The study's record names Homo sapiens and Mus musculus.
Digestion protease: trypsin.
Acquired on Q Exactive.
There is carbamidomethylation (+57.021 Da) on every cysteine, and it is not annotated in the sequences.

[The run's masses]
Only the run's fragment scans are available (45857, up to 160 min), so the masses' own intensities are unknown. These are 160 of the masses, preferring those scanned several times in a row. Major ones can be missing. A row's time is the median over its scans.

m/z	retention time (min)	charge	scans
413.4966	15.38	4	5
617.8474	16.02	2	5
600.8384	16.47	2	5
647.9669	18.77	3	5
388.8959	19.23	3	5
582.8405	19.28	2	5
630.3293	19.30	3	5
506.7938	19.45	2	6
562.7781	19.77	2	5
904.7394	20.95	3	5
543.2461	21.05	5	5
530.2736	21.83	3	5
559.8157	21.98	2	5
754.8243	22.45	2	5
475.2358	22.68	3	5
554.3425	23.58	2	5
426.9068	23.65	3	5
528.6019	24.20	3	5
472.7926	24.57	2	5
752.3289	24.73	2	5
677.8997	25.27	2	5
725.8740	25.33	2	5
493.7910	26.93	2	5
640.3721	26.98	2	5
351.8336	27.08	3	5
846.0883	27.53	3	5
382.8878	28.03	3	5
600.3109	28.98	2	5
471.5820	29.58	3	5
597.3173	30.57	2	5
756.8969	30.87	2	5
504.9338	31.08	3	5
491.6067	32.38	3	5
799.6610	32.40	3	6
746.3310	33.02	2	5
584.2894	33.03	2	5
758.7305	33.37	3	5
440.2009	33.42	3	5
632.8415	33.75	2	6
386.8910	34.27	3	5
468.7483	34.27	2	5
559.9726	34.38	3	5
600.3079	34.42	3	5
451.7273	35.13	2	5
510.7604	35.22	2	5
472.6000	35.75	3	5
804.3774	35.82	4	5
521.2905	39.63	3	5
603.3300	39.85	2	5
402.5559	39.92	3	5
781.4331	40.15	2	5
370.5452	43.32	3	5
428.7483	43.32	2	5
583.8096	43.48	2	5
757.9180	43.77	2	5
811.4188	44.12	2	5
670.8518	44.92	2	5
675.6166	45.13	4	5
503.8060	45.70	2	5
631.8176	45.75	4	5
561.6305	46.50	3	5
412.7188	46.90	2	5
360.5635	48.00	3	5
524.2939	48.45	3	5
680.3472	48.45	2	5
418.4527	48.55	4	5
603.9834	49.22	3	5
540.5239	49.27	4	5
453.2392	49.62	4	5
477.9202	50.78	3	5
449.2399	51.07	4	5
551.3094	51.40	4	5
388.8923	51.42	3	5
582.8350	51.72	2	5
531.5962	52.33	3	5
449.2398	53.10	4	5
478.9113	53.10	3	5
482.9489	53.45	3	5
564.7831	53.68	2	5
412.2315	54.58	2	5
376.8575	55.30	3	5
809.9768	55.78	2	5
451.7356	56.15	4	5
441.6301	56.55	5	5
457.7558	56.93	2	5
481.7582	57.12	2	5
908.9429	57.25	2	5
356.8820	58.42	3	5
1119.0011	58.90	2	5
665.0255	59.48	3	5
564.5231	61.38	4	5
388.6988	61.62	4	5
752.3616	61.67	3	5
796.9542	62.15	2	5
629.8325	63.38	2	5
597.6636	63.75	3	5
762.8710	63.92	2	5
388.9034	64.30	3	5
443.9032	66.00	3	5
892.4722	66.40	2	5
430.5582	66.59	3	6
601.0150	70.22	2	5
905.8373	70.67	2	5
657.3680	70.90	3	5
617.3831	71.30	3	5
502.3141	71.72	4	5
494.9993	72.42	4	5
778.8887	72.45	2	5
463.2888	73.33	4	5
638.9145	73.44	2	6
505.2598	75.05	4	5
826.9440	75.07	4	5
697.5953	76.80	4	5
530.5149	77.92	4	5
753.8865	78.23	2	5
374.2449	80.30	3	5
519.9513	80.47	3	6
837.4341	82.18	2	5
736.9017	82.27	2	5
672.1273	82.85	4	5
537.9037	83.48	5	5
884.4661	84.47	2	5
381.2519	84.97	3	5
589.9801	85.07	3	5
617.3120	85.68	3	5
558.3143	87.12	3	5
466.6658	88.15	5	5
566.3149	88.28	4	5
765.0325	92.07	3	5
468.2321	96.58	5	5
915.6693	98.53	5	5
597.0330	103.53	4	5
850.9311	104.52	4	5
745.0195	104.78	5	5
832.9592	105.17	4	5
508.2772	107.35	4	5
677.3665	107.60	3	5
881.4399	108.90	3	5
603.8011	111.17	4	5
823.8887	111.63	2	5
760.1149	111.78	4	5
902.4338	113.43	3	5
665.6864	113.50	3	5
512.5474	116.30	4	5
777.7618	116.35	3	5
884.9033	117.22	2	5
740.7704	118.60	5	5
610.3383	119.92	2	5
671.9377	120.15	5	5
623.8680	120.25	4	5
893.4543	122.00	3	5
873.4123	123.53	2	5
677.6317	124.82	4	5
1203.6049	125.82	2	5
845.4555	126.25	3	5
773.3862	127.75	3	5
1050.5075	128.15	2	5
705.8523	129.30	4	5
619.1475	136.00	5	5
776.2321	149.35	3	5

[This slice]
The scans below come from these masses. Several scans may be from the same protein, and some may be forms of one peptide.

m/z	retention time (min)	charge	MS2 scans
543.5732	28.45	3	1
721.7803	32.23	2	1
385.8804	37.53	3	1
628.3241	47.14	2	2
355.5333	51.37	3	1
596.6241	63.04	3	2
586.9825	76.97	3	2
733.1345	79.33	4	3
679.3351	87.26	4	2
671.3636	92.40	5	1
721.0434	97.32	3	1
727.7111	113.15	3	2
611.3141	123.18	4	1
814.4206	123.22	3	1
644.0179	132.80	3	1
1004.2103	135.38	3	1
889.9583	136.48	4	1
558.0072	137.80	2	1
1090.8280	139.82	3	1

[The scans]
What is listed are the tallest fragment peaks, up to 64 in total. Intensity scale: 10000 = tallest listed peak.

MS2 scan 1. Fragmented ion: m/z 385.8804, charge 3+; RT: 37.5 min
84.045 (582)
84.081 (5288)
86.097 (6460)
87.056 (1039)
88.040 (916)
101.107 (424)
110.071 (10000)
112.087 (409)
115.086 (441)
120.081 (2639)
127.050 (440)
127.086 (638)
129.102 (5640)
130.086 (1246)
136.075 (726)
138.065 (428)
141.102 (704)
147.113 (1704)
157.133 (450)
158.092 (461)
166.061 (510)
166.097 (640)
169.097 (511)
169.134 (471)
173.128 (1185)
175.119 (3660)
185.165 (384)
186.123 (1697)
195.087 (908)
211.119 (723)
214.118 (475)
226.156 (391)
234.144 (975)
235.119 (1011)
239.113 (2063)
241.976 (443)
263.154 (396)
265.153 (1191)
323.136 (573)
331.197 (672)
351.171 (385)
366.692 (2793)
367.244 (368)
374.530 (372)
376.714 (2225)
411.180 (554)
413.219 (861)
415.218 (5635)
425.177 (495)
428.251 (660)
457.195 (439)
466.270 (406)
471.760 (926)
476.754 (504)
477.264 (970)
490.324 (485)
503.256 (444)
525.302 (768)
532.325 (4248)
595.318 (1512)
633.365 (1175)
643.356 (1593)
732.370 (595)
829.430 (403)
Top candidate: NVIPHEYRK (confidence 0.99)
Source protein: Exonuclease 3'-5' domain-containing protein 2 (EXD2, Q9NVH0)
Matched peaks:
- y1+ +K, 147.11
- y4+ +EYR, 595.32
- y5+ +H, 732.37
- y5++, 366.69
- y6+ +P, 829.43
- y6++, 415.22
- y7++ +I, 471.76
- b2+ +NV, 214.12
- y1-H2O+, 129.10
- y1-NH3+, 130.09
- a1+, 87.06
- a2+, 186.12
- int PH, 235.12
- imm. E-H2O, 84.05
- imm. K-NH3, 84.08
- imm. L/I, 86.10
- imm. K, 101.11
- imm. H, 110.07
- imm. R-NH3, 112.09
- imm. Y, 136.08

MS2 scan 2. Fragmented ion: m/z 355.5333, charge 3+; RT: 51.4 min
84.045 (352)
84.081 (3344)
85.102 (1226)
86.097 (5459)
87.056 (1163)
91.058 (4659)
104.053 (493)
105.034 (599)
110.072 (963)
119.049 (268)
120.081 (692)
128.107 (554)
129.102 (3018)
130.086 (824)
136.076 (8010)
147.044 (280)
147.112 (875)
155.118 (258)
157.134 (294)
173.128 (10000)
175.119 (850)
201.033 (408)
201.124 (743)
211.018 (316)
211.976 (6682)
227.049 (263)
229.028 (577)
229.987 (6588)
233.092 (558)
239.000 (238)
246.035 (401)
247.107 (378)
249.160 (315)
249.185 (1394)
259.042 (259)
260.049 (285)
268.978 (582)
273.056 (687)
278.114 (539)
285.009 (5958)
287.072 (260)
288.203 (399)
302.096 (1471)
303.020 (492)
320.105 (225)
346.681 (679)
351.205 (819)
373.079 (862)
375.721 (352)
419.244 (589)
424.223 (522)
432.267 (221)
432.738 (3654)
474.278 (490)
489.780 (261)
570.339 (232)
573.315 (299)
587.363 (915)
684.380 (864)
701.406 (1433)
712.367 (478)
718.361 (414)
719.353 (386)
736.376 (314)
Top candidate: SLYNLRGNK (confidence 0.99)
Source protein: Keratin, type II cytoskeletal 4 (KRT4, P19013) (or a close relative), a common contaminant
Matched peaks:
- y1+ +K, 147.11
- y4+ +RGN, 474.28
- y5+ +L, 587.36
- y6+ +N, 701.41
- y6++, 351.21
- y7++ +Y, 432.74
- b2+ +SL, 201.12
- y1-H2O+, 129.10
- y1-NH3+, 130.09
- y5-NH3+, 570.34
- y6-NH3+, 684.38
- y7-NH3++, 424.22
- a2+, 173.13
- imm. K-NH3, 84.08
- imm. L/I, 86.10
- imm. N, 87.06
- imm. Y, 136.08

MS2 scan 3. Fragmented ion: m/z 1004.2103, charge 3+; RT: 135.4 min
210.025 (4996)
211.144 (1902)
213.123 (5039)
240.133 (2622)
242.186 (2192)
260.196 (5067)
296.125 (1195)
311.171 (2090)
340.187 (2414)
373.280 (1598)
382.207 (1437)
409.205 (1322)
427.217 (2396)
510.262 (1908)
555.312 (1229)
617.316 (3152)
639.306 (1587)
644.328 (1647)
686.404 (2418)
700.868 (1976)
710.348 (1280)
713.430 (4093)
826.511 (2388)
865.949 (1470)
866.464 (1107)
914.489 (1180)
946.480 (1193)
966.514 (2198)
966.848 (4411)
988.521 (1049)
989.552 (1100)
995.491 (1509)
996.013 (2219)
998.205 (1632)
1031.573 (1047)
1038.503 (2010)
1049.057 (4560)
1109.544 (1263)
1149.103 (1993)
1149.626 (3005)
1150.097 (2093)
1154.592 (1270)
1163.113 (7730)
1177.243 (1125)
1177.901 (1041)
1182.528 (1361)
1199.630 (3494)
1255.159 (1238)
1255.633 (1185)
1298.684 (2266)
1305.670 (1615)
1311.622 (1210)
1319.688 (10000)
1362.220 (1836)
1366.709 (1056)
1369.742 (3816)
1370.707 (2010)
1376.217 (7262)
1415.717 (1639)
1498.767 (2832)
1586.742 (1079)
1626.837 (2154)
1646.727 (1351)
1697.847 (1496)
Top candidate: TRNTMSLLAANNLLAGLRGEPMPSELKL (confidence 0.90)
Source protein: Glyoxylate reductase/hydroxypyruvate reductase (GRHPR, Q9UBQ7)
Matched peaks:
- y2+ +KL, 260.20
- y3+ +L, 373.28
- y6+ +PSE, 686.40
- y8+ +PM, 914.49
- y12+, 1369.74
- b9+, 988.52
- b12++ +ANN, 644.33
- b13++ +L, 700.87
- b20++, 1049.06
- b22++ +PM, 1163.11
- b24++ +PS, 1255.16
- b25++ +E, 1319.69
- b26++ +L, 1376.22
- y2-H2O+, 242.19
- b22-NH3++, 1154.59
- parent-H2O+++, 998.21
- int PSEL, 427.22
- int PSELK, 555.31

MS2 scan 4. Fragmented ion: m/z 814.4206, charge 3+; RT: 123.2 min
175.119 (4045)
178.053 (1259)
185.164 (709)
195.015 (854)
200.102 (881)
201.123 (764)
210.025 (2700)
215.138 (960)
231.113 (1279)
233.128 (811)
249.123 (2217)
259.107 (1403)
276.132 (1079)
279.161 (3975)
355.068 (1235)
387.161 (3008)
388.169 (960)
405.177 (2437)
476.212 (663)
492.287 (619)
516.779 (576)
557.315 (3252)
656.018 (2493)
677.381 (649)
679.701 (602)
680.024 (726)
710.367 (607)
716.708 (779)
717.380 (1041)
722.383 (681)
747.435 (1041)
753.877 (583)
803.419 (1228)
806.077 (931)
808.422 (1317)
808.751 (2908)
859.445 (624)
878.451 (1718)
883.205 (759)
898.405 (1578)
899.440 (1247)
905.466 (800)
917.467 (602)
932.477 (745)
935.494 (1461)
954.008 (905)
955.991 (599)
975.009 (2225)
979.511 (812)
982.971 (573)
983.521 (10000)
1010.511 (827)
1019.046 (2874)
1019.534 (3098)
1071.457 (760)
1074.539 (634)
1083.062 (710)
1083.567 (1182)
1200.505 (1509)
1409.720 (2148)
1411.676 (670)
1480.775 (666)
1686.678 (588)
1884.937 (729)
Top candidate: EFQAPIGSEEGLRLLEDPERR (confidence 0.90)
Source protein: Exonuclease 3'-5' domain-containing protein 2 (EXD2, Q9NVH0)
Matched peaks:
- y1+ +R, 175.12
- y4+ +PER, 557.32
- y4++, 279.16
- y11++, 677.38
- y15++, 878.45
- y17++ +PI, 983.52
- y18++ +A, 1019.05
- y19++ +Q, 1083.06
- y19+++, 722.38
- b3+ +EFQ, 405.18
- b4+ +A, 476.21
- b17+, 1884.94
- y17-NH3++, 975.01
- b2-H2O+, 259.11
- b3-H2O+, 387.16
- b10-NH3+, 1071.46
- b18-NH3++, 982.97
- a2+, 249.12
- parent-H2O+++, 808.42
- parent-NH3+++, 808.75
- int QA, 200.10
- int FQ, 276.13
- y19++ M+1, 1083.57

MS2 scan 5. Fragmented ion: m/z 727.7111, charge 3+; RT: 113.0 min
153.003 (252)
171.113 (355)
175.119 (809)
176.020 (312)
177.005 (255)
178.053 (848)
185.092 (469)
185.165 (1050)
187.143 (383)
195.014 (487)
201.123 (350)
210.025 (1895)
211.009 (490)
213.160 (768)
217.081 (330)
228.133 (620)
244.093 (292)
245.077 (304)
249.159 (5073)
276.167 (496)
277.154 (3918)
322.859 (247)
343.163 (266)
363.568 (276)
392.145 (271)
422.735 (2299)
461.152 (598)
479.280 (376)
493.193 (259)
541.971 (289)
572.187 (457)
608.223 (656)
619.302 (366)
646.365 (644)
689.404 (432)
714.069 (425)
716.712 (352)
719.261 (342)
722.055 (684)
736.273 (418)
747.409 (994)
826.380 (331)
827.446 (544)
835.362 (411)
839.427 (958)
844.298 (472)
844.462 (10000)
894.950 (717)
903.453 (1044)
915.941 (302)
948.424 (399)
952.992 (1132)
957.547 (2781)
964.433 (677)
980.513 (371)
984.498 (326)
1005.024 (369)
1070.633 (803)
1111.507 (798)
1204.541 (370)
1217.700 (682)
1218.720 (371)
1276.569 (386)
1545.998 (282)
Top candidate: YLVQDTDEFILPTGANKTR (confidence 0.99)
Source protein: Mitochondrial import inner membrane translocase subunit Tim23 (TIMM23, O14925)
Matched peaks:
- y1+ +R, 175.12
- y2+ +T, 276.17
- y6+, 646.37
- y7+ +T, 747.41
- y8+ +P, 844.46
- y8++, 422.74
- y9+ +L, 957.55
- y9++, 479.28
- y10+ +I, 1070.63
- y11+ +F, 1217.70
- y15++, 839.43
- y16++ +Q, 903.45
- y17++ +V, 952.99
- b2+ +YL, 277.15
- b5+ +VQD, 619.30
- b8+ +TDE, 964.43
- b9+ +F, 1111.51
- y8-NH3+, 827.45
- y16-NH3++, 894.95
- a2+, 249.16
- int LV-CO, 185.17
- int LV, 213.16
- int DT, 217.08
- int VQ, 228.13
- int QD, 244.09
- int DE, 245.08
- int VQD, 343.16
- int DEF, 392.15
- int DTDE, 461.15
- int TDEF, 493.19

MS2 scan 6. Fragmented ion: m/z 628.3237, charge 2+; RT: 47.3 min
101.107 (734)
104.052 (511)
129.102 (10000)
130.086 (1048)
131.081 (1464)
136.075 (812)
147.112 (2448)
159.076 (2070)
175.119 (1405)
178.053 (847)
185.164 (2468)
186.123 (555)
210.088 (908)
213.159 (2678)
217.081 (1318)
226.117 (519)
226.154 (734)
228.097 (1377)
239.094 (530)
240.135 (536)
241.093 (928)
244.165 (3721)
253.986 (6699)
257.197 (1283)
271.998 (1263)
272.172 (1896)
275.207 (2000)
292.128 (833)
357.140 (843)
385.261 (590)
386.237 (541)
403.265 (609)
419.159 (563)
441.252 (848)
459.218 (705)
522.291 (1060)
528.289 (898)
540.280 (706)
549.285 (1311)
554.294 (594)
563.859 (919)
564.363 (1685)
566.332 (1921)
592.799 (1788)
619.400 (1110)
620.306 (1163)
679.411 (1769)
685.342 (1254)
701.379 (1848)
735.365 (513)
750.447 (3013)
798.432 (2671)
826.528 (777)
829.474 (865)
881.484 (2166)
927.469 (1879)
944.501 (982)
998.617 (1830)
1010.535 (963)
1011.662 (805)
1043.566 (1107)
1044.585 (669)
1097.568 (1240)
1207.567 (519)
Top candidate: ASSEMALYQKK (confidence 0.99)
Source protein: Mitochondrial inner membrane protein OXA1L (OXA1L, Q15070)
Matched peaks:
- y1+ +K, 147.11
- y2+ +K, 275.21
- y3+ +Q, 403.27
- y4+ +Y, 566.33
- y5+ +L, 679.41
- y6+ +A, 750.45
- y7+ +M, 881.48
- y7++, 441.25
- y8+ +E, 1010.54
- y9+ +S, 1097.57
- y9++, 549.29
- y10++ +S, 592.80
- b2+ +AS, 159.08
- y1-H2O+, 129.10
- y1-NH3+, 130.09
- y2-H2O+, 257.20
- y3-NH3+, 386.24
- y9-H2O++, 540.28
- b3-H2O+, 228.10
- b4-H2O+, 357.14
- a2+, 131.08
- int SEMA, 419.16
- imm. K, 101.11
- imm. M, 104.05
- imm. Y, 136.08
Probably mixed in: LVVDKPEQTVK (2+, m/z 628.37): b2+ 213.16, y6+ 701.38, y7+ 829.47, y8+ 944.50, y9+ 1043.57

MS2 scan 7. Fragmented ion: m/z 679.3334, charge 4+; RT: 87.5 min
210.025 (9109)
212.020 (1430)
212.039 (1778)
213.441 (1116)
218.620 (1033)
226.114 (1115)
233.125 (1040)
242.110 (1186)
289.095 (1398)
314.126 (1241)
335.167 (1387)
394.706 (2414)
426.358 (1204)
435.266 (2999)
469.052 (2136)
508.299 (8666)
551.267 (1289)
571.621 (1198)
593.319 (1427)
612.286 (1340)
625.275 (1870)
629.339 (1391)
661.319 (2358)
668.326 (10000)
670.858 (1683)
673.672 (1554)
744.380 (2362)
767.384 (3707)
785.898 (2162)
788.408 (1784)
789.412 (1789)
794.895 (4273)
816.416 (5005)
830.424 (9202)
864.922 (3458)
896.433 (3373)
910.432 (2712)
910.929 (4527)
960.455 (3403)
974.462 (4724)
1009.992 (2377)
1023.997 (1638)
Top candidate: ALEEGRVREVFGSGTACQVCPVHR (confidence 0.90)
Source protein: Branched-chain-amino-acid aminotransferase, mitochondrial (BCAT2, O15382)
Matched peaks:
- y4+, 508.30
- y5+ +C, 668.33
- y6+ +V, 767.38
- b14++, 744.38
- b15++ +T, 794.90
- b16++ +A, 830.42
- b17++ +C, 910.43
- b18++ +Q, 974.46
- b19++ +V, 1024.00
- b15-H2O++, 785.90
- int CQ, 289.10
- b17++ M+1, 910.93

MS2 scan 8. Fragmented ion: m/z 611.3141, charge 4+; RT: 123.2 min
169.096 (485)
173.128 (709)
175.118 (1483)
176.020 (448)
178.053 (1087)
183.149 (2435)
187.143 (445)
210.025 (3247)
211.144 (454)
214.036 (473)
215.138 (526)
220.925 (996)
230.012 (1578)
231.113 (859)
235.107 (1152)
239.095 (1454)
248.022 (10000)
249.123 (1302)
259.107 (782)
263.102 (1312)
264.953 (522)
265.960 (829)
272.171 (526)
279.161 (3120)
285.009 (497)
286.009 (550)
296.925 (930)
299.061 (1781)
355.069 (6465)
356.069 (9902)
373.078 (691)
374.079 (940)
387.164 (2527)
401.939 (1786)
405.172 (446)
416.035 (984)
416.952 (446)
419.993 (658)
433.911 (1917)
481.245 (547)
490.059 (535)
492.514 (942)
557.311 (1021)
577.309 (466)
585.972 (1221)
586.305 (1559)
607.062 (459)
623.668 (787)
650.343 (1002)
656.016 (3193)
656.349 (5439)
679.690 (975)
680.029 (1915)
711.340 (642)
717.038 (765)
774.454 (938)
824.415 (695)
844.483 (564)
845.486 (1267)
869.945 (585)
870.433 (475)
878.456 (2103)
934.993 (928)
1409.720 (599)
Top candidate: EFQAPIGSEEGLRLLEDPERR via the M+1 peak (confidence 0.80)
Source protein: Exonuclease 3'-5' domain-containing protein 2 (EXD2, Q9NVH0), if the peptide is right
Matched peaks:
- y1+ +R, 175.12
- y4+ +PER, 557.31
- y4++, 279.16
- y15++, 878.46
- y15+++, 585.97
- y16++ +I, 934.99
- y16+++, 623.67
- y17+++ +P, 656.02
- y18+++ +A, 679.69
- b3+ +EFQ, 405.17
- y15-NH3++, 869.95
- b2-H2O+, 259.11
- b3-H2O+, 387.16
- a2+, 249.12
- y15+++ M+1, 586.31
- y17+++ M+1, 656.35
- y18+++ M+1, 680.03

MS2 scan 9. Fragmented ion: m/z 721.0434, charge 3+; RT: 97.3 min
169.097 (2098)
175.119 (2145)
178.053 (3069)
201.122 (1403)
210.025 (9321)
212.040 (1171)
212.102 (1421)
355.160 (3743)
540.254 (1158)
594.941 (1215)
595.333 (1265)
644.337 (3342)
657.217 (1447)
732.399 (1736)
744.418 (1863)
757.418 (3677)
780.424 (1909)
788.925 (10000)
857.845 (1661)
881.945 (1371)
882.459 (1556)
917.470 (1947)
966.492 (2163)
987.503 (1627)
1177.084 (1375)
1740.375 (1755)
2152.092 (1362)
Top candidate: LSVEGFRQALSQFLHDGTR (confidence 0.55)
Source protein: Inositol hexakisphosphate kinase 3 (Ip6k3, Q8BWD2, Mus musculus), if the peptide is right
Matched peaks:
- y1+ +R, 175.12
- b2+ +LS, 201.12
- b8+, 917.47
- b14++, 788.93

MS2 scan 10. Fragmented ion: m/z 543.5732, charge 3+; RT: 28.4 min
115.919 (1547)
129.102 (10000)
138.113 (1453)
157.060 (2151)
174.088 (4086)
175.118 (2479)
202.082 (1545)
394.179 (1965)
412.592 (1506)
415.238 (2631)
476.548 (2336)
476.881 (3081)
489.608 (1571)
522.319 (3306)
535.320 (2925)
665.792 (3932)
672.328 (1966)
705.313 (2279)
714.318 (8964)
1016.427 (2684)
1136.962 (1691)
Top candidate: NSPGEKNDDHSSWR (confidence 0.90)
Source protein: Exonuclease 3'-5' domain-containing protein 2 (EXD2, Q9NVH0)
Matched peaks:
- y1+ +R, 175.12
- y5+, 672.33
- y6++ +D, 394.18
- y8+ +ND, 1016.43
- y11++ +GEK, 665.79
- y12++ +P, 714.32
- y12+++, 476.55
- b2+ +NS, 202.08
- y12-H2O++, 705.31
- a2+, 174.09
- y12+++ M+1, 476.88

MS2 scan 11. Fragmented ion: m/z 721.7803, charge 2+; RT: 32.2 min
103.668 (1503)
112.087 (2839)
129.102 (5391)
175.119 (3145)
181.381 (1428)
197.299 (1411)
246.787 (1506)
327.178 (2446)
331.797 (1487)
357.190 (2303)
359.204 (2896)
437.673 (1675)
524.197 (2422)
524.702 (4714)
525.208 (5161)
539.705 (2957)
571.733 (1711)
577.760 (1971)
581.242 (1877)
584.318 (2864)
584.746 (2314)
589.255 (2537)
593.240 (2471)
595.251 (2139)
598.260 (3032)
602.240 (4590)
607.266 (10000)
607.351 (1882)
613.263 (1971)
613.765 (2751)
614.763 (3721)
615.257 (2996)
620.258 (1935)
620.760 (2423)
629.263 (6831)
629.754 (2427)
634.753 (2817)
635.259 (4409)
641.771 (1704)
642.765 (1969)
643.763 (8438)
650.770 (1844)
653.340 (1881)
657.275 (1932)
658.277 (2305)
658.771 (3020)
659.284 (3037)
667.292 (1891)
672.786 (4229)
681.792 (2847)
Top candidate: no peptide assigned

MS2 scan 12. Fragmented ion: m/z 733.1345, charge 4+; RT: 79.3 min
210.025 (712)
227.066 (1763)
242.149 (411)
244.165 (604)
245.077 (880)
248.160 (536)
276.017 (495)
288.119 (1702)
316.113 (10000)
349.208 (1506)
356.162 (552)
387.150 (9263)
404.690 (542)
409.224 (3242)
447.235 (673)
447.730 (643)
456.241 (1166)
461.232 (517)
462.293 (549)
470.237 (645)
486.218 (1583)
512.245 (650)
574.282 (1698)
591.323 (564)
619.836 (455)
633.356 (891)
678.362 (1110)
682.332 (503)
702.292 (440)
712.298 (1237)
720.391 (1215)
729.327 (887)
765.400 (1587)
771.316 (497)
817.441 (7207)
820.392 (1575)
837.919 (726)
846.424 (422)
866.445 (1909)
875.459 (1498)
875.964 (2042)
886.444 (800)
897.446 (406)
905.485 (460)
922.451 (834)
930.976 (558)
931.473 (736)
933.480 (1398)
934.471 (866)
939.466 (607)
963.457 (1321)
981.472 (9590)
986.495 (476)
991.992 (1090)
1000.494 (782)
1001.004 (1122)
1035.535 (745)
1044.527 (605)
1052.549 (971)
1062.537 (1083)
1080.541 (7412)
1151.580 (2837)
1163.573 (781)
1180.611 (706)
Top candidate: QTFTHNPLLQPGKDNPPNIPSSSSKPK (confidence 0.90)
Source protein: Mitochondrial inner membrane protein OXA1L (OXA1L, Q15070)
Matched peaks:
- y2+ +PK, 244.17
- y6+, 633.36
- y7+ +S, 720.39
- y8+ +P, 817.44
- y8++, 409.22
- y12++, 619.84
- y17++, 875.46
- b6+, 729.33
- b8+ +PL, 939.47
- b8++, 470.24
- b9+ +L, 1052.55
- b10+ +Q, 1180.61
- b15++, 846.42
- b18++ +PPN, 1000.49
- y17-H2O++, 866.45
- y18-NH3++, 930.98
- b6-NH3+, 712.30
- b6-H2O++, 356.16
- b7-H2O++, 404.69
- b8-H2O++, 461.23
- b10-NH3+, 1163.57
- b15-NH3++, 837.92
- b16-NH3++, 886.44
- b17-H2O++, 934.47
- b18-NH3++, 991.99
- int PGKDN, 512.25
- int PSSSSK, 574.28
- y17++ M+1, 875.96
- y18-NH3++ M+1, 931.47
- b18++ M+1, 1001.00

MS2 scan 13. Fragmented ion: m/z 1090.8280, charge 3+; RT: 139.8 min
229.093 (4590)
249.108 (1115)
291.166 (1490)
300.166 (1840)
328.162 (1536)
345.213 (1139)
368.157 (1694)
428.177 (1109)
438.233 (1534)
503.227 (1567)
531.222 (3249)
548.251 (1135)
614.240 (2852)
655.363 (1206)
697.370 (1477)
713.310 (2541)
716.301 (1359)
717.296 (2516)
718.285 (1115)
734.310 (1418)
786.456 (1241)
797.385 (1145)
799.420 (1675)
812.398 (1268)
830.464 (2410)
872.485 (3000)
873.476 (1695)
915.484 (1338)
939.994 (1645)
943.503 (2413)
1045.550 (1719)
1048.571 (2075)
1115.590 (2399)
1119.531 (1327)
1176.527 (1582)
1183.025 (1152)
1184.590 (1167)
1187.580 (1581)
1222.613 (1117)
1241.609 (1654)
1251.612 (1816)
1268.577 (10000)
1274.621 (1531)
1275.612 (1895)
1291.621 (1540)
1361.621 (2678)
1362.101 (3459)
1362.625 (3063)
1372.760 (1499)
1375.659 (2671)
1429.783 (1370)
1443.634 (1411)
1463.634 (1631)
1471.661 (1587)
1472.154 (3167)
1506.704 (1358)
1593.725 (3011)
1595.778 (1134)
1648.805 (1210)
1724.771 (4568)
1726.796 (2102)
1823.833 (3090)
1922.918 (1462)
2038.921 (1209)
Top candidate: GGNVGYGEPSDQADVVMSMTTDDFVKMFSGK via the M+1 peak (confidence 0.90)
Source protein: Hydroxysteroid dehydrogenase-like protein 2 (HSDL2, Q6YN16)
Matched peaks:
- y3+ +SGK, 291.17
- y4+ +F, 438.23
- y6+ +KM, 697.37
- y8+ +FV, 943.50
- y11+ +TDD, 1274.62
- y12+ +T, 1375.66
- y13+ +M, 1506.70
- y14+ +S, 1593.73
- y15+ +M, 1724.77
- y16+ +V, 1823.83
- y17+ +V, 1922.92
- y21++, 1176.53
- y23++ +PS, 1268.58
- y25++ +GE, 1361.62
- y27++ +GY, 1471.66
- b3+ +GGN, 229.09
- b4+ +V, 328.16
- b6+ +GY, 548.25
- b8+ +GE, 734.31
- b5-NH3+, 368.16
- b6-NH3+, 531.22
- b8-H2O+, 716.30
- b8-NH3+, 717.30
- a4+, 300.17
- int PSDQ, 428.18
- int PSDQAD, 614.24
- y27++ M+1, 1472.15

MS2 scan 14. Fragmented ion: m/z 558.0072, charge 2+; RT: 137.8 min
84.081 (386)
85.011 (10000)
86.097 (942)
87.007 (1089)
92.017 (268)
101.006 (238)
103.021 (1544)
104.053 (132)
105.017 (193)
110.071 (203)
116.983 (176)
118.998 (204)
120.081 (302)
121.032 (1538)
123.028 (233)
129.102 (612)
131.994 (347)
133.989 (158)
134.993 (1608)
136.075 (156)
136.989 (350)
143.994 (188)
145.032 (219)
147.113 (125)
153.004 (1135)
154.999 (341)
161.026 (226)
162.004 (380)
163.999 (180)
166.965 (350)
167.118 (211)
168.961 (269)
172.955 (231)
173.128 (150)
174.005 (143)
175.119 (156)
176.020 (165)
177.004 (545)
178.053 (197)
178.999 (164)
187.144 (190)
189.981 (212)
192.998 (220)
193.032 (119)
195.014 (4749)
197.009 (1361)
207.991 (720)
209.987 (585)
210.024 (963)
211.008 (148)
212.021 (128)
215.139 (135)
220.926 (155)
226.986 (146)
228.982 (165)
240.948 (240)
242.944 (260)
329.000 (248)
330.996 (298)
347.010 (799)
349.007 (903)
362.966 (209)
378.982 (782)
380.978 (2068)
Top candidate: no peptide assigned

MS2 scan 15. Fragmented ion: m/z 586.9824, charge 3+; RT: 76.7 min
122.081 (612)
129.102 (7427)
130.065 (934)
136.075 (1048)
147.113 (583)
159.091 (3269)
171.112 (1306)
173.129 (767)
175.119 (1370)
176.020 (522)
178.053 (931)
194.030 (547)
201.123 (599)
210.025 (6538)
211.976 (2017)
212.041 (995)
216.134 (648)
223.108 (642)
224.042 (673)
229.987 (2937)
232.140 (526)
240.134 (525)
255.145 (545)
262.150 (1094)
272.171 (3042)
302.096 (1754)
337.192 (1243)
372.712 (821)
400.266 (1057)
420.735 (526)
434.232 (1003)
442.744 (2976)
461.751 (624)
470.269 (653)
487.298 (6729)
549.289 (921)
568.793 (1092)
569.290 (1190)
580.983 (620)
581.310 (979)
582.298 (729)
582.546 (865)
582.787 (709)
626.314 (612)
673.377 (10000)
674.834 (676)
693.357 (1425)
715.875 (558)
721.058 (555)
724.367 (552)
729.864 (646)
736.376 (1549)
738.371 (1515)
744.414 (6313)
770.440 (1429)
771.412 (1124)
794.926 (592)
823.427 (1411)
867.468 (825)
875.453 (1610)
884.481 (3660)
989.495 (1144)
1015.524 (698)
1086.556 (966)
Top candidate: LGLKETQNMAWSKPR (confidence 0.99)
Source protein: Mitochondrial import inner membrane translocase subunit Tim23 (TIMM23, O14925)
Matched peaks:
- y1+ +R, 175.12
- y2+ +P, 272.17
- y3+ +K, 400.27
- y4+ +S, 487.30
- y5+ +W, 673.38
- y5++, 337.19
- y6+ +A, 744.41
- y6++, 372.71
- y7+ +M, 875.45
- y8+ +N, 989.50
- y12++, 738.37
- y14++ +GL, 823.43
- y14+++, 549.29
- b2+ +LG, 171.11
- b7+, 770.44
- b8+ +N, 884.48
- b8++, 442.74
- b9+ +M, 1015.52
- b10+ +A, 1086.56
- y2-NH3+, 255.15
- y4-NH3+, 470.27
- y12-NH3++, 729.86
- b8-NH3++, 434.23
- parent-H2O+++, 580.98
- parent-NH3+++, 581.31
- int SK, 216.13
- imm. W, 159.09

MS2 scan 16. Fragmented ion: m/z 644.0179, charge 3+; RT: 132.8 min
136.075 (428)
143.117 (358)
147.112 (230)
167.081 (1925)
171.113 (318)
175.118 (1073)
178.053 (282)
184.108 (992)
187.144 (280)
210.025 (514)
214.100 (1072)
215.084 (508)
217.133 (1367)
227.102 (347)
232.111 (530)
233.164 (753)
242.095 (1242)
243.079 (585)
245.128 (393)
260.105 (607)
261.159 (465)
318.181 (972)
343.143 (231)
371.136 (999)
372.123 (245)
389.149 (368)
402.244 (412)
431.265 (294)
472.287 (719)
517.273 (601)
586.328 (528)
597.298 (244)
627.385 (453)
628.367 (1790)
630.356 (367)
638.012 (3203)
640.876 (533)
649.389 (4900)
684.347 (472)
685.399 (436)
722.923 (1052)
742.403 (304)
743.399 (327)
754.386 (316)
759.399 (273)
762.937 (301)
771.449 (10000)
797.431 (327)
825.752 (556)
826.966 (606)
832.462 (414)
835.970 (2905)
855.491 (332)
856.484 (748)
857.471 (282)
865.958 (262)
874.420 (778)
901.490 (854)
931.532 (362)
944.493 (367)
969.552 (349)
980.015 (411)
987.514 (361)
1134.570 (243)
Top candidate: QMEPFPLRVFVNPSLR (confidence 0.99)
Source protein: Peptide deformylase, mitochondrial (PDF, Q9HBH1)
Matched peaks:
- y1+ +R, 175.12
- y4+ +PSL, 472.29
- y5+ +N, 586.33
- y6+ +V, 685.40
- y7+ +F, 832.46
- y8+ +V, 931.53
- y11++ +PLR, 649.39
- y12++ +F, 722.92
- y13++ +P, 771.45
- y14++ +E, 835.97
- y15++ +M, 901.49
- b2+ +QM, 260.11
- b3+ +E, 389.15
- y11-NH3++, 640.88
- y13-NH3++, 762.94
- y14-H2O++, 826.97
- b2-H2O+, 242.10
- b2-NH3+, 243.08
- b3-H2O+, 371.14
- b3-NH3+, 372.12
- a2+, 232.11
- parent-H2O+++, 638.01
- int PF-CO, 217.13
- int EP, 227.10
- int PF, 245.13
Probably mixed in: GLFIIDPNGVIK (2+, m/z 643.38): y1+ 147.11, b2+ 171.11, b3+ 318.18, b4+ 431.27, y6+ 627.39, y7+ 742.40, y8+ 855.49

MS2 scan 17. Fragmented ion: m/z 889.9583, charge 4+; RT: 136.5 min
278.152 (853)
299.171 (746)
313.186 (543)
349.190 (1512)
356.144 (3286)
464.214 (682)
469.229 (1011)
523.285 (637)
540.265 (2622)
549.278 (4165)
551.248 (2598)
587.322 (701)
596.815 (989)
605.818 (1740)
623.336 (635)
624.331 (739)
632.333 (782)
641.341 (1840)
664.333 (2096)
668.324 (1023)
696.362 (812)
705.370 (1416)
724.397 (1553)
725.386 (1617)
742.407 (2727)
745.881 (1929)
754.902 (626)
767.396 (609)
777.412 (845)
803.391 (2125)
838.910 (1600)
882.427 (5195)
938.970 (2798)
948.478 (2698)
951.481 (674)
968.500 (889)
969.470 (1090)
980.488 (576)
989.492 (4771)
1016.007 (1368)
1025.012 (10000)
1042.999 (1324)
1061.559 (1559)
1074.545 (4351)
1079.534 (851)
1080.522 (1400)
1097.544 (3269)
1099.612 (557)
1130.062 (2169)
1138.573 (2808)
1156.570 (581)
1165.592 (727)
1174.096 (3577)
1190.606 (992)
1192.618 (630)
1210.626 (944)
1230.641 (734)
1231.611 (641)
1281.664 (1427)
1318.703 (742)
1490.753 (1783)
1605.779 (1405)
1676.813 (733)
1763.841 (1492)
Top candidate: none found
Some peaks fit a peptide that may have been co-isolated: QSKPVTTPEEIAQVATISANGDKEIGNIISDAMK (4+, m/z 889.71): y2+ 278.15, y3+ 349.19, y4+ 464.21, y5+ 551.25, y6+ 664.33, b7+ 742.41, y7+ 777.41, y9+ 948.48, b9+ 968.50, y10+ 1061.56, b10+ 1097.54, y11+ 1190.61, b11+ 1210.63, b12+ 1281.66, y12+ 1318.70, y14+ 1490.75

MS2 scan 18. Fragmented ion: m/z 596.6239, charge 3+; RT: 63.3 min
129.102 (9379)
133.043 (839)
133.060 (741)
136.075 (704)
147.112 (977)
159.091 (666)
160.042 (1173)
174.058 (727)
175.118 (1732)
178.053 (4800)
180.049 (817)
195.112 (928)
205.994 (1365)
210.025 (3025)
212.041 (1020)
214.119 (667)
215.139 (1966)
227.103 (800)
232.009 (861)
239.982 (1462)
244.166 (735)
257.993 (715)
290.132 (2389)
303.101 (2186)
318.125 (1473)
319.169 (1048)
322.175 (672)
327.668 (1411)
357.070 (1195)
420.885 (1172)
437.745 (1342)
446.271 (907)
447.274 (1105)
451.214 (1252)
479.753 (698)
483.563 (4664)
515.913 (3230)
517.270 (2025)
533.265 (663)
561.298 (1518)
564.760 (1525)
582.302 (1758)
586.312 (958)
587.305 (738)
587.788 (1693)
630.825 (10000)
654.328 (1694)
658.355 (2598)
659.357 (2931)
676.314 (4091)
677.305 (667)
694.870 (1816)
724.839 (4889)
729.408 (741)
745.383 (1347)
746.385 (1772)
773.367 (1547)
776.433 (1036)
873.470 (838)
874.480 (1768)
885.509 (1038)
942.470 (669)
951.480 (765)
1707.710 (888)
Top candidate: ELPPPEDDQLHSSAPR (confidence 0.90)
Source protein: Exonuclease 3'-5' domain-containing protein 2 (EXD2, Q9NVH0)
Matched peaks:
- y1+ +R, 175.12
- y5+, 517.27
- y6+ +H, 654.33
- y6++, 327.67
- y12++, 676.31
- y13++ +P, 724.84
- y13+++, 483.56
- y14++ +P, 773.37
- y14+++, 515.91
- b3-H2O+, 322.18
- a2+, 215.14

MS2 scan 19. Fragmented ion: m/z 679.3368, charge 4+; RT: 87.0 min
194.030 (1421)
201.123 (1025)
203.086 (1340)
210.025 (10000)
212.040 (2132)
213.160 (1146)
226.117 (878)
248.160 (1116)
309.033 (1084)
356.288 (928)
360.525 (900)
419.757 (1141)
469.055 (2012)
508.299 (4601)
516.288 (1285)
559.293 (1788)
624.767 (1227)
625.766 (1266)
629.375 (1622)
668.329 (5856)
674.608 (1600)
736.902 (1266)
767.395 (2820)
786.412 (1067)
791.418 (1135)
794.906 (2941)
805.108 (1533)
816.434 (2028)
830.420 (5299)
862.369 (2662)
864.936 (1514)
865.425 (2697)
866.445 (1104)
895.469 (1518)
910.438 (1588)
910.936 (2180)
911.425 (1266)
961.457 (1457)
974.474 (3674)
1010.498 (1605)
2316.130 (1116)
The same precursor as scan 7 and at about the same time. Shared peaks include scan 7's b15++, b16++, b17++, b18++, y4+, y5+ and y6+.
Top candidate: ALEEGRVREVFGSGTACQVCPVHR (confidence 0.90)
Source protein: Branched-chain-amino-acid aminotransferase, mitochondrial (BCAT2, O15382)
Matched peaks:
- y4+, 508.30
- y5+ +C, 668.33
- y6+ +V, 767.40
- b15++, 794.91
- b16++ +A, 830.42
- b17++ +C, 910.44
- b18++ +Q, 974.47
- b17++ M+1, 910.94

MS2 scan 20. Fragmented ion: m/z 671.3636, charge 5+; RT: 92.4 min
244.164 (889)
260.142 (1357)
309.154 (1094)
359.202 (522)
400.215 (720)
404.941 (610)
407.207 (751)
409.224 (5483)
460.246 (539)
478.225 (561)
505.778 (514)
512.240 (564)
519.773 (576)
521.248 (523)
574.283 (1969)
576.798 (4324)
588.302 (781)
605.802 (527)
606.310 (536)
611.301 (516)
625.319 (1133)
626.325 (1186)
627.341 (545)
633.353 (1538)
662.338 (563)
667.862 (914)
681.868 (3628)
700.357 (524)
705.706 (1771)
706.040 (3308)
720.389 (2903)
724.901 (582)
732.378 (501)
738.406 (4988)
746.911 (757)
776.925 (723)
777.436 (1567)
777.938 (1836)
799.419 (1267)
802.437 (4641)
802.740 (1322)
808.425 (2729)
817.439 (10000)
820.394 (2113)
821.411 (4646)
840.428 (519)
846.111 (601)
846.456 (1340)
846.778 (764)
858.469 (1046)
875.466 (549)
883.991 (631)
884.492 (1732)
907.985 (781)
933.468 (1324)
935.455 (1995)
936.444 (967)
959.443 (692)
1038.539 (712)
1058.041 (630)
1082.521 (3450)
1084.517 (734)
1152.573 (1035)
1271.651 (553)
Against scan 12, this peptide measures about 423.27 Da heavier. Recurring here: scan 12's y2+, y6+, y7+, y8+, y8++ and y17++. Shifted by that mass, divided by the ion's charge: scan 12's b8++ to 681.87 (b12++ here), b15++ to 1058.04 (b19++ here).
Top candidate: GPLRQTFTHNPLLQPGKDNPPNIPSSSSKPK (confidence 0.90)
Source protein: Mitochondrial inner membrane protein OXA1L (OXA1L, Q15070)
Matched peaks:
- y2+ +PK, 244.16
- y6+, 633.35
- y7+ +S, 720.39
- y8+ +P, 817.44
- y8++, 409.22
- y17++, 875.47
- b9+, 1038.54
- b9++, 519.77
- b10+ +N, 1152.57
- b10++, 576.80
- b11++ +P, 625.32
- b12++ +L, 681.87
- b13++ +L, 738.41
- b14++ +Q, 802.44
- b19++, 1058.04
- b19+++, 705.71
- b22+++ +PPN, 808.43
- b23+++ +I, 846.11
- y8-H2O+, 799.42
- y8-H2O++, 400.22
- y13-H2O++, 667.86
- int NPP, 309.15
- int QTFT, 478.23
- int PSSSSK, 574.28
- b19+++ M+1, 706.04

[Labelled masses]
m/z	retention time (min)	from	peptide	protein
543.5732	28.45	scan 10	NSPGEKNDDHSSWR	EXD2
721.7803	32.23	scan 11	unlabelled	-
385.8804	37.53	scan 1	NVIPHEYRK	EXD2
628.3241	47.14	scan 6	ASSEMALYQKK	OXA1L
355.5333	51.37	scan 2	SLYNLRGNK	KRT4 (or a close relative), a contaminant
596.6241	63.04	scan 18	ELPPPEDDQLHSSAPR	EXD2
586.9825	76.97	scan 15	LGLKETQNMAWSKPR	TIMM23
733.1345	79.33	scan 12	QTFTHNPLLQPGKDNPPNIPSSSSKPK	OXA1L
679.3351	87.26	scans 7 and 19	ALEEGRVREVFGSGTACQVCPVHR	BCAT2
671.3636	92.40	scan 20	GPLRQTFTHNPLLQPGKDNPPNIPSSSSKPK	OXA1L
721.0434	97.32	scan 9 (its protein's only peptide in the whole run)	LSVEGFRQALSQFLHDGTR (uncertain)	Ip6k3, if the peptide is right (rests on one peptide)
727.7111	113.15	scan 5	YLVQDTDEFILPTGANKTR	TIMM23
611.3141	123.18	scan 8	EFQAPIGSEEGLRLLEDPERR via the M+1 peak (uncertain)	EXD2, if the peptide is right
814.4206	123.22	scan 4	EFQAPIGSEEGLRLLEDPERR	EXD2
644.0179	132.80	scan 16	QMEPFPLRVFVNPSLR	PDF
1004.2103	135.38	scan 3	TRNTMSLLAANNLLAGLRGEPMPSELKL	GRHPR
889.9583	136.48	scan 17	unlabelled	-
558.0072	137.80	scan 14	unlabelled	-
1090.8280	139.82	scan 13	GGNVGYGEPSDQADVVMSMTTDDFVKMFSGK via the M+1 peak	HSDL2

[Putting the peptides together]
- Scans 1, 4, 10 and 18: 4 peptides of Exonuclease 3'-5' domain-containing protein 2 (EXD2, Q9NVH0). These scans cover residues 52-67, 265-278, 433-441 and 480-500 of its 621 residues. Scan 8 may belong here too.
- Scans 5 and 15: 2 peptides of Mitochondrial import inner membrane translocase subunit Tim23 (TIMM23, O14925). These scans cover residues 52-70 and 98-112 of its 209 residues.
- Scans 6, 12 and 20: 3 peptides of Mitochondrial inner membrane protein OXA1L (OXA1L, Q15070). These scans cover residues 198-208 and 395-425 of its 435 residues.